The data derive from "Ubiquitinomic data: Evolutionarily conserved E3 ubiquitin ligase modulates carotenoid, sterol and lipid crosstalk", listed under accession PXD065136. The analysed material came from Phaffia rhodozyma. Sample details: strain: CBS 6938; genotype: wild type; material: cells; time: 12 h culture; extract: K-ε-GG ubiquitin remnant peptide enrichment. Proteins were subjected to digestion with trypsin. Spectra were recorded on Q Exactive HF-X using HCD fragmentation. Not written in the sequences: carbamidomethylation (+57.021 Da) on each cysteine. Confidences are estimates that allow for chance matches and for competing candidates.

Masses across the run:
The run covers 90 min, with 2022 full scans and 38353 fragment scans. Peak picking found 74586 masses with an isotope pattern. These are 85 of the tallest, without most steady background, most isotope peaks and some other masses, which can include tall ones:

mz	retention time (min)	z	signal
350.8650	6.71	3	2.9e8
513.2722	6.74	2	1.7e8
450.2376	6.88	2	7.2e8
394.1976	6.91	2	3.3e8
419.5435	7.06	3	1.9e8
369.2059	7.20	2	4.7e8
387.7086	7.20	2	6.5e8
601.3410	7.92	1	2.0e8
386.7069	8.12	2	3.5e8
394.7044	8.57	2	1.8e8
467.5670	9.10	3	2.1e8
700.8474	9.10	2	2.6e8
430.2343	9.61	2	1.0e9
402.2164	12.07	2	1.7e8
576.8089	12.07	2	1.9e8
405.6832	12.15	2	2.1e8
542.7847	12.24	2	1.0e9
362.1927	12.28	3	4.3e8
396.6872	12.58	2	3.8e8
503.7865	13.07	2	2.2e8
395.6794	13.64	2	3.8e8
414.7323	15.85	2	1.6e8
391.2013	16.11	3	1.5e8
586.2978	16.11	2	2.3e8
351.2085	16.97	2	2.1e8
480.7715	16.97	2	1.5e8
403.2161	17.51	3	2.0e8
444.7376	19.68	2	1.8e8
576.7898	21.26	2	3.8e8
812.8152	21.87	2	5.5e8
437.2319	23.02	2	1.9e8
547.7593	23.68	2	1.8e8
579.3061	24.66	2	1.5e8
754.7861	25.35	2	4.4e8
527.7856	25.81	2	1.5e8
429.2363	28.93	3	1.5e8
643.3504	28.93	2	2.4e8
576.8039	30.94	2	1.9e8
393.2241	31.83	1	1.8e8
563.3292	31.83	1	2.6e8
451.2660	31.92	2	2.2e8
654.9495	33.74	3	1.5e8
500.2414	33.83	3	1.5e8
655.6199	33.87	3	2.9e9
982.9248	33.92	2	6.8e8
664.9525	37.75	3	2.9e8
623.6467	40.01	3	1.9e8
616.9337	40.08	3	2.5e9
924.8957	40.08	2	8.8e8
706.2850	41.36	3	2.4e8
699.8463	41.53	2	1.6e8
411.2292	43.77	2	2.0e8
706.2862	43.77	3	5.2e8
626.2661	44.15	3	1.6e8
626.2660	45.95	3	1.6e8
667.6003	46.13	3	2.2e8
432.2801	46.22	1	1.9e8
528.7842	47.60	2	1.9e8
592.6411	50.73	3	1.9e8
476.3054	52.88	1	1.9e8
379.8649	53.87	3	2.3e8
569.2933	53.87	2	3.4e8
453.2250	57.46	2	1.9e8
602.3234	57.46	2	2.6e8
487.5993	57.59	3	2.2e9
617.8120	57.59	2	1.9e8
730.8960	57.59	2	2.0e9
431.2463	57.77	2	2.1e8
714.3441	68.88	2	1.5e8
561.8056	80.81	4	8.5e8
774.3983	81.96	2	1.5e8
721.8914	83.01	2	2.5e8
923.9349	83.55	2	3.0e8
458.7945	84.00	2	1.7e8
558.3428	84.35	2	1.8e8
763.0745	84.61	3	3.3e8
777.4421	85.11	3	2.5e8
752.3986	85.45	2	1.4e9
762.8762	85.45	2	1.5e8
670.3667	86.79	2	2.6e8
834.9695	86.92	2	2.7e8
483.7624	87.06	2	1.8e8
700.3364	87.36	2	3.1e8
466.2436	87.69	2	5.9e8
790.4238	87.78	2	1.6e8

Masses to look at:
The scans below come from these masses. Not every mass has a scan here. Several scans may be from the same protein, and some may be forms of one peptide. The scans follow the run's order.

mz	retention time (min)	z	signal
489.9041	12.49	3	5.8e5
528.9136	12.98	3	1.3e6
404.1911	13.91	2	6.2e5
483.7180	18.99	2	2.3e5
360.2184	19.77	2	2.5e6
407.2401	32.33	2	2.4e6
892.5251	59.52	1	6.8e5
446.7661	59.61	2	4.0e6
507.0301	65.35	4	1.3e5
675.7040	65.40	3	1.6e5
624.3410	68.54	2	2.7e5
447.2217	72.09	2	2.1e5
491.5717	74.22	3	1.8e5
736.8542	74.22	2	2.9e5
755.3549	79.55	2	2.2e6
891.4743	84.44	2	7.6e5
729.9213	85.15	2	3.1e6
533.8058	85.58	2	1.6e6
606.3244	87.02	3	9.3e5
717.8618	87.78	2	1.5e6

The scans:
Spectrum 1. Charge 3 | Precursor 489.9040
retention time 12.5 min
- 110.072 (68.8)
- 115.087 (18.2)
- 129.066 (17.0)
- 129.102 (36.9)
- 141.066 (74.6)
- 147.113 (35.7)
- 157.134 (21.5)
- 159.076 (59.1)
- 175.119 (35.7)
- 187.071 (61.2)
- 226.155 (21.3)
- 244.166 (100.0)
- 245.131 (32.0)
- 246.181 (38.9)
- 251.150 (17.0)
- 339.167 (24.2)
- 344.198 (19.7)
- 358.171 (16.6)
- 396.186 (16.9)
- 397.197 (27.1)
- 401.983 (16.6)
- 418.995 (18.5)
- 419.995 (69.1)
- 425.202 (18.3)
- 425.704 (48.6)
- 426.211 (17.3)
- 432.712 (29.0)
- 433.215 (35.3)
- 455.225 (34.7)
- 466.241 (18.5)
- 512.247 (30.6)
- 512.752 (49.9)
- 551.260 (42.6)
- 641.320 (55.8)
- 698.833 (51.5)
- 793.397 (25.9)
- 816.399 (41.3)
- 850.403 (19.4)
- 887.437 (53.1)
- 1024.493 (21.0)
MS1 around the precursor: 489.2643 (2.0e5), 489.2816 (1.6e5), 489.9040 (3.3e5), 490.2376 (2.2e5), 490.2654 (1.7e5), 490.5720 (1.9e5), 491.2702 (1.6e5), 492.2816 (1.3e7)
Possible identities: {"ADGSIHAGYQSHPK": "99%"}
From: Beta-fructofuranosidase (INV, J7HDY4, Phaffia rhodozyma)
Ion assignments:
y1	147.113
y2	244.166
y7	816.399
y8	887.437
y9	1024.493
y9++	512.752
y12++	641.320
y13++	698.833
b2	187.071
y1-H2O	129.102
y2-H2O	226.155
a2	159.076
int(AG)	129.066
int(IH)	251.150
Imm-H	110.072

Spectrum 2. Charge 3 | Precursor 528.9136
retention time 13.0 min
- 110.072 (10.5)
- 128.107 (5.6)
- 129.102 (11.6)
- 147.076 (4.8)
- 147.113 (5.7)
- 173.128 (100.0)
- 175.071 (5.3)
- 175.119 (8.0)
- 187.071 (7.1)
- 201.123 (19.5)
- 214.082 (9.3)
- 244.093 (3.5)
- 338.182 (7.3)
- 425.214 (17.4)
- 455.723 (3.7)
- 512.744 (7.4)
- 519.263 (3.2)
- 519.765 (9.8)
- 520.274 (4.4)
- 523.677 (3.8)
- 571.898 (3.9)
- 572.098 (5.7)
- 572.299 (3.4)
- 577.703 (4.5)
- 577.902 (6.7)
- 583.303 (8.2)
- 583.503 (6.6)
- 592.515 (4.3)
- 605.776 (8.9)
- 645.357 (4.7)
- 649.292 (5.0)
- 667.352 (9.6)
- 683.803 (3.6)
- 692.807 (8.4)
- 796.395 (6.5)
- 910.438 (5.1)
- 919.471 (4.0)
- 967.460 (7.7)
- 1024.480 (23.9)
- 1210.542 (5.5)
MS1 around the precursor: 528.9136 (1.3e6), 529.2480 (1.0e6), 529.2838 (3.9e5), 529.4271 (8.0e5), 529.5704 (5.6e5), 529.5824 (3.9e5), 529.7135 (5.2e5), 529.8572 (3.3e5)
Possible identities: {"TVSSGEGGNEK[GG]SYR": "99%"}
From: UspA (A0A0F7SSK8, Phaffia rhodozyma)
Ion assignments:
y1	175.119
y2	338.182
y3	425.214
y4	667.352
y5	796.395
y6	910.438
y6++	455.723
y7	967.460
y8	1024.480
y8++	512.744
y10	1210.542
y10++	605.776
y11++	649.292
y12++	692.807
b2	201.123
y12-H2O++	683.803
a2	173.128
int(SS-CO)	147.076
int(SS)	175.071
int(GE)	187.071
int(NE)	244.093

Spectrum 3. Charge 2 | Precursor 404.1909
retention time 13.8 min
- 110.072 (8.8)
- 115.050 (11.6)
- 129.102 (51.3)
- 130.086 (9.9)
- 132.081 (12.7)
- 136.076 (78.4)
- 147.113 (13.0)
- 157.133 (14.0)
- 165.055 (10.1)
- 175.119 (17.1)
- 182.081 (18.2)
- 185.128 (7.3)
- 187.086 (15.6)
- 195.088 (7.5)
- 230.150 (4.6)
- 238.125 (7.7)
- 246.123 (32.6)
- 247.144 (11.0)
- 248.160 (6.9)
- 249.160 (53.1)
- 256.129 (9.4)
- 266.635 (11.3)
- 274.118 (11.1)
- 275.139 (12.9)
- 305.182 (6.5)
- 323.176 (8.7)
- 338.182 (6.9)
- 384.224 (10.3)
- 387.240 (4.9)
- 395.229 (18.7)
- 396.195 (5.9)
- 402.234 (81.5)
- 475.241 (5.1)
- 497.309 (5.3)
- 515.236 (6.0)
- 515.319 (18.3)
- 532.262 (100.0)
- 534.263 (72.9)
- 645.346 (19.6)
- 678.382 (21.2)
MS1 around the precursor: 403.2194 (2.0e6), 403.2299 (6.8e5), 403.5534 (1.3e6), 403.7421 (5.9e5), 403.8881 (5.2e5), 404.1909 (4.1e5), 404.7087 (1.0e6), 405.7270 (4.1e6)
Possible identities: {"SWGQSSR": "75%", "none of these": "25%"}
From: Microfibrillar-associated protein MFAP1 (A0A0F7SL04, Phaffia rhodozyma), if the peptide is right
Ion assignments:
y1	175.119
y5	534.263
b2	274.118
a2	246.123

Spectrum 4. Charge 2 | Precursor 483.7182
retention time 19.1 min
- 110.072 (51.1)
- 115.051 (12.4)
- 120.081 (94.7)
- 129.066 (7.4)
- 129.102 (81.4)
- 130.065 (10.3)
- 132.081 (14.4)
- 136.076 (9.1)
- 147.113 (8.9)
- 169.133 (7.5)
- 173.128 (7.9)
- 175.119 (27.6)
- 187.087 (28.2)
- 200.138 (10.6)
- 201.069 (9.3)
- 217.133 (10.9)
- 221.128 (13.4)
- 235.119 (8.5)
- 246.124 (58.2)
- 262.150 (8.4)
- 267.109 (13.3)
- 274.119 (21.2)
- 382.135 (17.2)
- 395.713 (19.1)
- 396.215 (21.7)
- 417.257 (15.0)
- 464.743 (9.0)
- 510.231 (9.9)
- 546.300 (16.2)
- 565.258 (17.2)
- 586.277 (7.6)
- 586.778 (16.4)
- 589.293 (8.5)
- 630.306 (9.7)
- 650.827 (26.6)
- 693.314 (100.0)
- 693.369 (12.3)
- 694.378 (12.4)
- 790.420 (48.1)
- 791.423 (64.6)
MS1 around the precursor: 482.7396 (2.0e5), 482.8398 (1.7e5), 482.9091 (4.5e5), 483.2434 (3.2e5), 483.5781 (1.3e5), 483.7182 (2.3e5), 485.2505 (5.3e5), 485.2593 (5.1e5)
Possible identities: {"SWGASSESR": "98%"}
From: Microfibrillar-associated protein MFAP1 (A0A0F7SL04, Phaffia rhodozyma)
Ion assignments:
y1	175.119
y2	262.150
y5	565.258
y7	693.314
b2	274.119
a2	246.124

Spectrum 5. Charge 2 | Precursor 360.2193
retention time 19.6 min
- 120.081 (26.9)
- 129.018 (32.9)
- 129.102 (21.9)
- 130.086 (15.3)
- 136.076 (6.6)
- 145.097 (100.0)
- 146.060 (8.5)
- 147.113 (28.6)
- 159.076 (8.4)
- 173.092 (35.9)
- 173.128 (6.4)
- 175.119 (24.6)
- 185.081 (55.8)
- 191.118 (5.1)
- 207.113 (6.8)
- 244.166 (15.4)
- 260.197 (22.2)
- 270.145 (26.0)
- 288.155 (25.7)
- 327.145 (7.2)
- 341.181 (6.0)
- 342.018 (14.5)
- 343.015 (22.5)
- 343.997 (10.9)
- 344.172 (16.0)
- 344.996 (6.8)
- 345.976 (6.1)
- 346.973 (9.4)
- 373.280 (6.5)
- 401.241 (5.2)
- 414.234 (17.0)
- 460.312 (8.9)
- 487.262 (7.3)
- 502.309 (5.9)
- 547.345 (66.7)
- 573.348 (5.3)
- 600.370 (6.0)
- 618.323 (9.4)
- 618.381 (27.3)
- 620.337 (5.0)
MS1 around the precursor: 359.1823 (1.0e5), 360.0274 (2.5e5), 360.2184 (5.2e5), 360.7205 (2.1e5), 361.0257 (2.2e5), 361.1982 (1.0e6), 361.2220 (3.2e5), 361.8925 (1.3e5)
Possible identities: {"TASSLIK": "65%", "TASSILK": "35%"}
From: Beta-fructofuranosidase (INV, J7HDY4, Phaffia rhodozyma)
Ion assignments, assuming the first:
y1	147.113
y2	260.197
y3	373.280
y4	460.312
y5	547.345
y6	618.381
b2	173.092
y1-H2O	129.102
y1-NH3	130.086
y6-H2O	600.370
a2	145.097
int(AS)	159.076
int(SSL-H2O)	270.145
int(SSL)	288.155
int(SSLI)	401.241

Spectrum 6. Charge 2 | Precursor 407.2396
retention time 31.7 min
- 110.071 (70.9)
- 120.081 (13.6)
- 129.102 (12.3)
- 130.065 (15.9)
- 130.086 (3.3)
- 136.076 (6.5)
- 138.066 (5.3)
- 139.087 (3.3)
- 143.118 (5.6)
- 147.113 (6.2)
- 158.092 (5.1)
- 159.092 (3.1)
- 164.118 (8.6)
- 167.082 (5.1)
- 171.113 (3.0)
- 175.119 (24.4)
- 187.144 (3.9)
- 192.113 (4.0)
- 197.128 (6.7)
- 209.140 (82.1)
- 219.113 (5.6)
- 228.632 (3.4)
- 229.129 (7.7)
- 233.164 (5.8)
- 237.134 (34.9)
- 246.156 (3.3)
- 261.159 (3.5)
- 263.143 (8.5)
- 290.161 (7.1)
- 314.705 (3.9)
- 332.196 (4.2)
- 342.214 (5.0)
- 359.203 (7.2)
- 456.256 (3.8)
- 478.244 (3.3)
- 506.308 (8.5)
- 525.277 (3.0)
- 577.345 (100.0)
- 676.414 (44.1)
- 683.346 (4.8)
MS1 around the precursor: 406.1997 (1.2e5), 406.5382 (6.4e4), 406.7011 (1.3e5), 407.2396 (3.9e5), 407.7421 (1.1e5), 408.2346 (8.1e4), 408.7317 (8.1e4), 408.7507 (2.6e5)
Possible identities: {"HVAFLAR": "99%"}
From: Mu-crystallin (A0A0F7SEQ0, Phaffia rhodozyma)
Ion assignments:
y1	175.119
y2	246.156
y4	506.308
y5	577.345
y6	676.414
b2	237.134
y1-NH3	158.092
y2-NH3	229.129
y3-NH3	342.214
b3-H2O	290.161
a2	209.140
int(VA-CO)	143.118
int(VA)	171.113
int(AF)	219.113
int(FL-CO)	233.164
int(FL)	261.159
int(AFL)	332.196
Imm-H	110.071
Imm-F	120.081

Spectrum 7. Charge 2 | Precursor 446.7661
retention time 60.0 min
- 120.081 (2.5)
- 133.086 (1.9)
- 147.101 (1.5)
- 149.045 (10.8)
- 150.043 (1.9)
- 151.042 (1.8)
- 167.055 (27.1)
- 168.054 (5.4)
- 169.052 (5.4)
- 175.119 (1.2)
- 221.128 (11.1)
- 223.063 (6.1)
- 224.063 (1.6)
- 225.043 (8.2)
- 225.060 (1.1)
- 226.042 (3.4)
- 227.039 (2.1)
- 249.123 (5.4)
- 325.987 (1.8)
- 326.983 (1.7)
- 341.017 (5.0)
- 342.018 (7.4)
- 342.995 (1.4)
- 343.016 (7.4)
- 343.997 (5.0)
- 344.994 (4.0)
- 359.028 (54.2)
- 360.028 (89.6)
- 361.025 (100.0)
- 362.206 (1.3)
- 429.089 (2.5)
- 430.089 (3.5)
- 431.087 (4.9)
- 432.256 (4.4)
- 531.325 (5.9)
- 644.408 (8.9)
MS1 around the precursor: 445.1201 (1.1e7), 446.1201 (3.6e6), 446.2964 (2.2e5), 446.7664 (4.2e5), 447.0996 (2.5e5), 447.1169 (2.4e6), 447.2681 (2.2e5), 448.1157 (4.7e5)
Possible identities: {"TFLVAVSR": "90%"}
From: UspA (A0A0F7SSK8, Phaffia rhodozyma)
Ion assignments:
y1	175.119
y4	432.256
y5	531.325
y6	644.408
b2	249.123
b3	362.206
a2	221.128
Imm-F	120.081

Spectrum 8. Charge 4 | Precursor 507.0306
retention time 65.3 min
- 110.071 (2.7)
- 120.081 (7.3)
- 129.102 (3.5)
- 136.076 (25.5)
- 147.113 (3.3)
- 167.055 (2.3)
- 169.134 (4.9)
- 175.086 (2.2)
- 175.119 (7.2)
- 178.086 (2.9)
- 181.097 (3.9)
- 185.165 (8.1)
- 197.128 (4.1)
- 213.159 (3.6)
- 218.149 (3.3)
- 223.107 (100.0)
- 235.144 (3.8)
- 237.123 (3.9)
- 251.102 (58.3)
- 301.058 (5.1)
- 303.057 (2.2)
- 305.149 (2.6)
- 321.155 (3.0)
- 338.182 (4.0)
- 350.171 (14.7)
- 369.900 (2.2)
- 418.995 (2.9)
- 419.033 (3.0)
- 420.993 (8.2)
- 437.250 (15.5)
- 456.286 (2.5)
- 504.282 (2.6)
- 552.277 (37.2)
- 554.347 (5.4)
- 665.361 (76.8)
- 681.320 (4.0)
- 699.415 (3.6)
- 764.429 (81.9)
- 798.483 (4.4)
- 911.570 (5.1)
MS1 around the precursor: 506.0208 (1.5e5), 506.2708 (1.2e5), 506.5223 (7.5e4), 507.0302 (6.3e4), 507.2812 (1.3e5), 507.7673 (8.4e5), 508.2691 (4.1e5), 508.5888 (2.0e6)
Possible identities: {"YCISHSAVPVIVVRPEAK": "90%"}
From: UspA (A0A0F7SSK8, Phaffia rhodozyma)
Ion assignments:
y1	147.113
y2	218.149
y6	699.415
y7	798.483
y8	911.570
y8++	456.286
y10++	554.347
y10+++	369.900
y1-H2O	129.102
Imm-H	110.071
Imm-Y	136.076
Likely also present: SYVLDVYR (2+), giving y1 175.119, b2 251.102, y2 338.182, b3 350.171, y3 437.250, y4 552.277, y5 665.361, y6 764.429

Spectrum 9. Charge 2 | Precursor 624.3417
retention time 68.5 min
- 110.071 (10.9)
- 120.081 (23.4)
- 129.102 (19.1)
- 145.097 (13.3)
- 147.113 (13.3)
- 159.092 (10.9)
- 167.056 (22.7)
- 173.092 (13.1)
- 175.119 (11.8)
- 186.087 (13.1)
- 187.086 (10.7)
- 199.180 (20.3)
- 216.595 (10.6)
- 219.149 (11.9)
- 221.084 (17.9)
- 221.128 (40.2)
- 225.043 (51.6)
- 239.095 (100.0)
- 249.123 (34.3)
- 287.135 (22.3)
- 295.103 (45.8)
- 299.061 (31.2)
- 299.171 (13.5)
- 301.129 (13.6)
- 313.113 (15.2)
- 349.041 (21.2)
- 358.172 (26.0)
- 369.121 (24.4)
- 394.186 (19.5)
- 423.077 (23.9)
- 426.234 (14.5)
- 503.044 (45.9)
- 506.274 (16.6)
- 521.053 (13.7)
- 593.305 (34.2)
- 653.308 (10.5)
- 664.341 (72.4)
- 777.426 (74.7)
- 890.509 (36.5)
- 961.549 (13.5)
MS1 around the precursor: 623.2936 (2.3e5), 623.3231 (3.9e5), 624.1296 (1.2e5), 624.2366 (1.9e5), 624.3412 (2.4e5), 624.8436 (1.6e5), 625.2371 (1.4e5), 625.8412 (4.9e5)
Possible identities: {"TANALLASPSFR": "99%"}
From: Sodium/hydrogen exchanger (A0A0F7SQ94, Phaffia rhodozyma)
Ion assignments:
y1	175.119
y4	506.274
y5	593.305
y6	664.341
y7	777.426
y8	890.509
y9	961.549
b2	173.092
b3	287.135
b4	358.172
a2	145.097
int(NAL)	299.171
Imm-F	120.081

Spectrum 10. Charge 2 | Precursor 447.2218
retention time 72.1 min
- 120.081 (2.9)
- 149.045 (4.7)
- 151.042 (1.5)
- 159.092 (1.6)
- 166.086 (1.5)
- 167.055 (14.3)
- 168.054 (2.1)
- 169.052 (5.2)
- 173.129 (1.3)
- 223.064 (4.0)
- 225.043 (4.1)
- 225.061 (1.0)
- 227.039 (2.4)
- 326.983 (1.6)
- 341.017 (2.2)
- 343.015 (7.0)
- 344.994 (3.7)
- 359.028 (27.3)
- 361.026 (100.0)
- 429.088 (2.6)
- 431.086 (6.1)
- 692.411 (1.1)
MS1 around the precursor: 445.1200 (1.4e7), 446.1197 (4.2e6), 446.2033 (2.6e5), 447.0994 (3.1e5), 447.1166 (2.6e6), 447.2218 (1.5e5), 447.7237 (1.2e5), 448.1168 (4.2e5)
Possible identities: {"MALGWGMK": "60%", "none of these": "40%"}
From: 2-hydroxyacid dehydrogenase (A0A0F7SIV3, Phaffia rhodozyma), if the peptide is right
Ion assignments:
Imm-W	159.092

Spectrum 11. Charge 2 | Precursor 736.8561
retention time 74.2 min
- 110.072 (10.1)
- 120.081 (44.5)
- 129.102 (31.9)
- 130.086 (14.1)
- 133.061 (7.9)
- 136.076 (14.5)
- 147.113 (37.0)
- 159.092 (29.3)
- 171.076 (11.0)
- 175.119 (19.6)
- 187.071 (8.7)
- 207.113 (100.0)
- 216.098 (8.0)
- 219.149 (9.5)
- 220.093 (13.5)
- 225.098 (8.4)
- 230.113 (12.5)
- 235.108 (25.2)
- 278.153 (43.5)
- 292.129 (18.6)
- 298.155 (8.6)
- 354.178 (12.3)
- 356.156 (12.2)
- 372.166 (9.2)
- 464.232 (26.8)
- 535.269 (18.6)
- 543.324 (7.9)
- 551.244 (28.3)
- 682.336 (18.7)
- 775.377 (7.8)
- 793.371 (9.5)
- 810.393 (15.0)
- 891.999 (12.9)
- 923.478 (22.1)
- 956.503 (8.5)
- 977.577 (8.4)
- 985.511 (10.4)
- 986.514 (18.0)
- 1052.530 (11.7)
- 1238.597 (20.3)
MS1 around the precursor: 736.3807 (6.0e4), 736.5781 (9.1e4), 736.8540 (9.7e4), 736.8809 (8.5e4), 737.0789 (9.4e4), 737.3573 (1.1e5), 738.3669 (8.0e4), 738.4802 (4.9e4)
Possible identities: {"SFGEK[GG]QFAWMK": "99%"}
From: 2-hydroxyacid dehydrogenase (A0A0F7SIV3, Phaffia rhodozyma)
Ion assignments:
y1	147.113
y2	278.153
y3	464.232
y4	535.269
y5	682.336
y6	810.393
y7	1052.530
y9	1238.597
b2	235.108
b3	292.129
y1-H2O	129.102
y1-NH3	130.086
y6-NH3	793.371
a2	207.113
int(GE)	187.071
Imm-F	120.081
Imm-W	159.092

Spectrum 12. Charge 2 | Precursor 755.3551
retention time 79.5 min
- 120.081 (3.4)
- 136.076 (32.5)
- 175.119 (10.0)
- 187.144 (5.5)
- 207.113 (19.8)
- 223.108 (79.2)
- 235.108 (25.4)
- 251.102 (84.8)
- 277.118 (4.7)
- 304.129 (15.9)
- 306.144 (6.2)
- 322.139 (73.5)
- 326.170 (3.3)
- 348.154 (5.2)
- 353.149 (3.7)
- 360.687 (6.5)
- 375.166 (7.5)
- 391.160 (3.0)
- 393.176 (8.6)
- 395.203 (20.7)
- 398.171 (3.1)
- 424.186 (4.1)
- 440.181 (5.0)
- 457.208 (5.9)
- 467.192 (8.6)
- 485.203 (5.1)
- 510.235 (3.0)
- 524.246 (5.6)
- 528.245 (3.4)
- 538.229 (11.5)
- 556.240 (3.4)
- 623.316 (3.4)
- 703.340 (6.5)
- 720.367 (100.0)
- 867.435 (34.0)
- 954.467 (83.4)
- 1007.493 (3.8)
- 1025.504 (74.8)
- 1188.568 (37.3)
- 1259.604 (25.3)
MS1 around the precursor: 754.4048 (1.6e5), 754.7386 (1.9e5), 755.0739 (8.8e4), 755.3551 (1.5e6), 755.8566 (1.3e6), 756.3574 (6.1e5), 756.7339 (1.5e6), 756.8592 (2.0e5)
Possible identities: {"SYAYASFPVEGYR": "99%"}
From: Beta-fructofuranosidase (INV, J7HDY4, Phaffia rhodozyma)
Ion assignments:
y1	175.119
y3	395.203
y4	524.246
y5	623.316
y6	720.367
y6++	360.687
y7	867.435
y8	954.467
y9	1025.504
y10	1188.568
y11	1259.604
b2	251.102
b3	322.139
b4	485.203
b5	556.240
y6-NH3	703.340
y9-H2O	1007.493
b3-H2O	304.129
b4-H2O	467.192
b5-H2O	538.229
a2	223.108
a4	457.208
a5	528.245
int(YA-CO)	207.113
int(YA)	235.108
int(AYA)	306.144
int(PVE)	326.170
int(AYAS)	393.176
int(YAY)	398.171
Imm-F	120.081
Imm-Y	136.076

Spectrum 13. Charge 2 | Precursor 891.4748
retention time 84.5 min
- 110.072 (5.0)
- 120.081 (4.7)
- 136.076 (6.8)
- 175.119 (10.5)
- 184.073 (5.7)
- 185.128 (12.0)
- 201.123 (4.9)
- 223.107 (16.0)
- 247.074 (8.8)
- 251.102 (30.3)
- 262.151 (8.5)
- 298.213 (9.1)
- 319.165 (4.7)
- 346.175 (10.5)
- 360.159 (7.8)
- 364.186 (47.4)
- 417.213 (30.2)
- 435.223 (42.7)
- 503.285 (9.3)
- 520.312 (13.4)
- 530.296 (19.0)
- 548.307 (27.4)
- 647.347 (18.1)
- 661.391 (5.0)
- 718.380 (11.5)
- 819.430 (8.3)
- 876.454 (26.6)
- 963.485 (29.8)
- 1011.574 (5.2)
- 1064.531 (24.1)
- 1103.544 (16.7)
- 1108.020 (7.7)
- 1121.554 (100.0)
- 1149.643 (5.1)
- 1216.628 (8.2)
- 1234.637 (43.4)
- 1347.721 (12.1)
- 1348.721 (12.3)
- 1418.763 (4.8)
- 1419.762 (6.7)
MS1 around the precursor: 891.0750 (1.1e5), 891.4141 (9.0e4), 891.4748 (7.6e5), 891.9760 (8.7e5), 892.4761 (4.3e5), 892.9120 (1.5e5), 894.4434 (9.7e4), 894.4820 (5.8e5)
Possible identities: {"SYLALLGTSGTAGTNLSR": "99%"}
From: UspA (A0A0F7SSK8, Phaffia rhodozyma)
Ion assignments:
y1	175.119
y2	262.151
y6	647.347
y7	718.380
y8	819.430
y9	876.454
y10	963.485
y11	1064.531
y12	1121.554
y13	1234.637
y14	1347.721
y15	1418.763
b2	251.102
b3	364.186
b4	435.223
b5	548.307
b6	661.391
y12-H2O	1103.544
y13-H2O	1216.628
b3-H2O	346.175
b4-H2O	417.213
b5-H2O	530.296
a2	223.107
a5	520.312
int(LA)	185.128
int(LS)	201.123
int(LAL)	298.213
Imm-Y	136.076
y14 M+1	1348.721
y15 M+1	1419.762

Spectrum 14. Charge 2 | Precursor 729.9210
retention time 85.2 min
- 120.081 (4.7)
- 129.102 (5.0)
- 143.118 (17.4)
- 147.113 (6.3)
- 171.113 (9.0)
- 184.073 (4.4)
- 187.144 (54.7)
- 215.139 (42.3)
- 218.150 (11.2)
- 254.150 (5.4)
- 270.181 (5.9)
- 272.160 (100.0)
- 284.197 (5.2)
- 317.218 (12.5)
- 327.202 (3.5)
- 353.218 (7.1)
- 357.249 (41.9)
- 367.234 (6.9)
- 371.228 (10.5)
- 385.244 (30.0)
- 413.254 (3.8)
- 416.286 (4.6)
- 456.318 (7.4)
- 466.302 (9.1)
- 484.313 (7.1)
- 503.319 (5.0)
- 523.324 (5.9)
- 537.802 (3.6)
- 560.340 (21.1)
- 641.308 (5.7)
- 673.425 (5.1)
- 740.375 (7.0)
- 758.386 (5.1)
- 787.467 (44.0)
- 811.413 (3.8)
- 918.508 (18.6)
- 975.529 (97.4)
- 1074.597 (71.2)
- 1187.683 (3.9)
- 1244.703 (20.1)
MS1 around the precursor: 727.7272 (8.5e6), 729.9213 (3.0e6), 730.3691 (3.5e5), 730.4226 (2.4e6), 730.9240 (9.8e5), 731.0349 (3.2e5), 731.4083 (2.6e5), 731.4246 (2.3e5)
Possible identities: {"TLGIVGMGGIGSVVAK": "99%"}
From: 2-hydroxyacid dehydrogenase (A0A0F7SIV3, Phaffia rhodozyma)
Ion assignments:
y1	147.113
y2	218.150
y3	317.218
y4	416.286
y5	503.319
y6	560.340
y7	673.425
y9	787.467
y10	918.508
y11	975.529
y12	1074.597
y12++	537.802
y13	1187.683
y14	1244.703
b2	215.139
b3	272.160
b4	385.244
b5	484.313
y1-H2O	129.102
b3-H2O	254.150
b4-H2O	367.234
b5-H2O	466.302
b6-H2O	523.324
a2	187.144
a4	357.249
a5	456.318
int(LG-CO)	143.118
int(LG)	171.113
int(GIV)	270.181
int(LGI)	284.197
int(GIVG)	327.202

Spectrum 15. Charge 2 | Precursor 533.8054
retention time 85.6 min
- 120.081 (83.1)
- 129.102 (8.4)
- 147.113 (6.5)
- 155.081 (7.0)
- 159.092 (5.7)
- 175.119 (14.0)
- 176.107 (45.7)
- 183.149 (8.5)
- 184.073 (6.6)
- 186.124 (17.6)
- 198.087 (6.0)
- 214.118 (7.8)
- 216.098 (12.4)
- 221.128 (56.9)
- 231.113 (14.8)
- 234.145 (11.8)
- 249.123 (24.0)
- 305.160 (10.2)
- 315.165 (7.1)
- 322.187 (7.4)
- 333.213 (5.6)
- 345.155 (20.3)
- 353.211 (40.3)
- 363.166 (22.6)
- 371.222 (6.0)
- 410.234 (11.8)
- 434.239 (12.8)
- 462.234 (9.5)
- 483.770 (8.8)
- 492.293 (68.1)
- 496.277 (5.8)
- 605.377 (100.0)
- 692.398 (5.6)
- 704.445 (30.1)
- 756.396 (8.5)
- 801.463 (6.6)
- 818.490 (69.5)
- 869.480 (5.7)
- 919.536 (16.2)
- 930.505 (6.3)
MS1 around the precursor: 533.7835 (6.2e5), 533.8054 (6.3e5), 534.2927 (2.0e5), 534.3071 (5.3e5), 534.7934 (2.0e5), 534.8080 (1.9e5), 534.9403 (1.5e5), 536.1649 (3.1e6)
Possible identities: {"FTNVIGIFR": "99%"}
From: 2-hydroxyacid dehydrogenase (A0A0F7SIV3, Phaffia rhodozyma)
Ion assignments:
y1	175.119
y2	322.187
y4	492.293
y5	605.377
y6	704.445
y7	818.490
y8	919.536
b2	249.123
b3	363.166
b4	462.234
y2-NH3	305.160
y7-NH3	801.463
b2-H2O	231.113
b3-H2O	345.155
a2	221.128
a4	434.239
int(NV-CO)	186.124
int(TN-H2O)	198.087
int(NV)	214.118
int(TN)	216.098
int(TNV)	315.165
Imm-F	120.081

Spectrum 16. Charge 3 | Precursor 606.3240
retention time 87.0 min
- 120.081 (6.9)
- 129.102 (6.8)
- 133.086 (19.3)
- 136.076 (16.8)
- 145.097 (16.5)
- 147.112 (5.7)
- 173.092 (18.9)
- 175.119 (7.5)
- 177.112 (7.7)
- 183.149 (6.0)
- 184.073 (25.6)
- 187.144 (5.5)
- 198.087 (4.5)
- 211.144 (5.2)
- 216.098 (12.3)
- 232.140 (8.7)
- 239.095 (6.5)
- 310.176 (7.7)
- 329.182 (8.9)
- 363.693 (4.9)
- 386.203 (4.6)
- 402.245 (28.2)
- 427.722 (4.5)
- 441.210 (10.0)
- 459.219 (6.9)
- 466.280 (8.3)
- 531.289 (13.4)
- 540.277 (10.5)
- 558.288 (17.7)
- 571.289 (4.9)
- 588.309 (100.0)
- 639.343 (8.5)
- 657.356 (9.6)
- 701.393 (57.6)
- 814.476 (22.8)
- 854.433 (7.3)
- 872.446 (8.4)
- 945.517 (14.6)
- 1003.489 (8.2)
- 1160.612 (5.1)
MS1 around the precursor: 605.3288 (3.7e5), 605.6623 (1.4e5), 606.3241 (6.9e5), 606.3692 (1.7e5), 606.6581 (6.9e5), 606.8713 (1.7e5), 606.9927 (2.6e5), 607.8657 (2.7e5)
Possible identities: {"TAAGSAVVSQMLLGEGLGR": "99%"}
From: Mu-crystallin (A0A0F7SEQ0, Phaffia rhodozyma)
Ion assignments:
y1	175.119
y2	232.140
y4	402.245
y5	531.289
y6	588.309
y7	701.393
y8	814.476
y9	945.517
y11	1160.612
b2	173.092
b6	459.219
b7	558.288
b8	657.356
b10	872.446
b11	1003.489
b6-H2O	441.210
b7-H2O	540.277
b8-H2O	639.343
b10-H2O	854.433
a2	145.097
int(SQ-H2O)	198.087
int(SQ)	216.098

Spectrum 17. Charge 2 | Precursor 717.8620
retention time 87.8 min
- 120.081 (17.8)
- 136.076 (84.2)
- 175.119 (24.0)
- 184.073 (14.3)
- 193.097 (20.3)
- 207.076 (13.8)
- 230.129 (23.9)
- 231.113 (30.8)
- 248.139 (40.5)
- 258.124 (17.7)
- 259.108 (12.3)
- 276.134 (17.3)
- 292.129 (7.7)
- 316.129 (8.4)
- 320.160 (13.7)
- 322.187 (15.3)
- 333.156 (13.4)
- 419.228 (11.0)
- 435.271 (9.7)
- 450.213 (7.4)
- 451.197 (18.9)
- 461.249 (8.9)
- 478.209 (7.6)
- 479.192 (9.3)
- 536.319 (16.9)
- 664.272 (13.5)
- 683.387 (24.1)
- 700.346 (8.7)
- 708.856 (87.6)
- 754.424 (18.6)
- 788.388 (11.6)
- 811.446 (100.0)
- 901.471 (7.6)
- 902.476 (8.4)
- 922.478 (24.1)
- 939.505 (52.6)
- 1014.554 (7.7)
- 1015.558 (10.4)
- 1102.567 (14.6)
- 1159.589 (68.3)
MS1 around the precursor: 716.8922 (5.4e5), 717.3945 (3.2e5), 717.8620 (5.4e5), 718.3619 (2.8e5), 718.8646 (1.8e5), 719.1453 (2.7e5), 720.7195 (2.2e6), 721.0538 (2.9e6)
Possible identities: {"QFGYQGAFTLFR": "99%"}
From: Beta-fructofuranosidase (INV, J7HDY4, Phaffia rhodozyma)
Ion assignments:
y1	175.119
y2	322.187
y3	435.271
y4	536.319
y5	683.387
y6	754.424
y7	811.446
y8	939.505
y9	1102.567
y10	1159.589
b2	276.134
b3	333.156
y8-NH3	922.478
y8-H2O++	461.249
b2-H2O	258.124
b2-NH3	259.108
b3-NH3	316.129
b4-H2O	478.209
b4-NH3	479.192
b6-NH3	664.272
a2	248.139
precursor-H2O++	708.856
int(YQ)	292.129
int(AFT)	320.160
Imm-F	120.081
Imm-Y	136.076

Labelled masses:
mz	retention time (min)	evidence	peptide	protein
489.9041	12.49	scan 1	ADGSIHAGYQSHPK	INV
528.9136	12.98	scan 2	TVSSGEGGNEK[GG]SYR	UspA (A0A0F7SSK8)
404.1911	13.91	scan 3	SWGQSSR (uncertain)	Microfibrillar-associated protein MFAP1 (A0A0F7SL04), if the peptide is right
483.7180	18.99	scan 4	SWGASSESR	Microfibrillar-associated protein MFAP1 (A0A0F7SL04)
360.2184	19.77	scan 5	TASSLIK (I or L uncertain)	INV
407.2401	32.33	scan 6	HVAFLAR	Mu-crystallin (A0A0F7SEQ0)
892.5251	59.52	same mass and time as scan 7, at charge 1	TFLVAVSR	UspA (A0A0F7SSK8)
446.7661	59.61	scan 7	TFLVAVSR	UspA (A0A0F7SSK8)
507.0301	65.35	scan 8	YCISHSAVPVIVVRPEAK	UspA (A0A0F7SSK8)
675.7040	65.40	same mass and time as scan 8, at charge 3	YCISHSAVPVIVVRPEAK	UspA (A0A0F7SSK8)
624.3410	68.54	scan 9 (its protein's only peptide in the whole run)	TANALLASPSFR	Sodium/hydrogen exchanger (A0A0F7SQ94) (rests on one peptide)
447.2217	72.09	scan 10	MALGWGMK (uncertain)	2-hydroxyacid dehydrogenase (A0A0F7SIV3), if the peptide is right
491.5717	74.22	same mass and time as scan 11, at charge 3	SFGEK[GG]QFAWMK	2-hydroxyacid dehydrogenase (A0A0F7SIV3)
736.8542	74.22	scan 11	SFGEK[GG]QFAWMK	2-hydroxyacid dehydrogenase (A0A0F7SIV3)
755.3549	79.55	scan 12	SYAYASFPVEGYR	INV
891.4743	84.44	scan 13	SYLALLGTSGTAGTNLSR	UspA (A0A0F7SSK8)
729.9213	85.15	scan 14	TLGIVGMGGIGSVVAK	2-hydroxyacid dehydrogenase (A0A0F7SIV3)
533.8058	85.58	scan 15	FTNVIGIFR	2-hydroxyacid dehydrogenase (A0A0F7SIV3)
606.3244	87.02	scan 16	TAAGSAVVSQMLLGEGLGR	Mu-crystallin (A0A0F7SEQ0)
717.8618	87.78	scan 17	QFGYQGAFTLFR	INV

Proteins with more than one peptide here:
- Scans 1, 5, 12 and 17: 4 peptides of Beta-fructofuranosidase (INV, J7HDY4, Phaffia rhodozyma). These scans cover residues 88-101, 375-387, 406-417 and 545-551 of its 665 residues.
- Scans 2, 7, 8 and 13: 4 peptides of UspA (A0A0F7SSK8, Phaffia rhodozyma). These scans cover residues 81-94, 130-137, 260-277 and 293-310 of its 318 residues.
- Scans 6 and 16: 2 peptides of Mu-crystallin (A0A0F7SEQ0, Phaffia rhodozyma). These scans cover residues 155-173 and 201-207 of its 380 residues.
- Scans 11, 14 and 15: 3 peptides of 2-hydroxyacid dehydrogenase (A0A0F7SIV3, Phaffia rhodozyma). These scans cover residues 49-57, 157-172 and 228-238 of its 333 residues. Scan 10 may belong here too.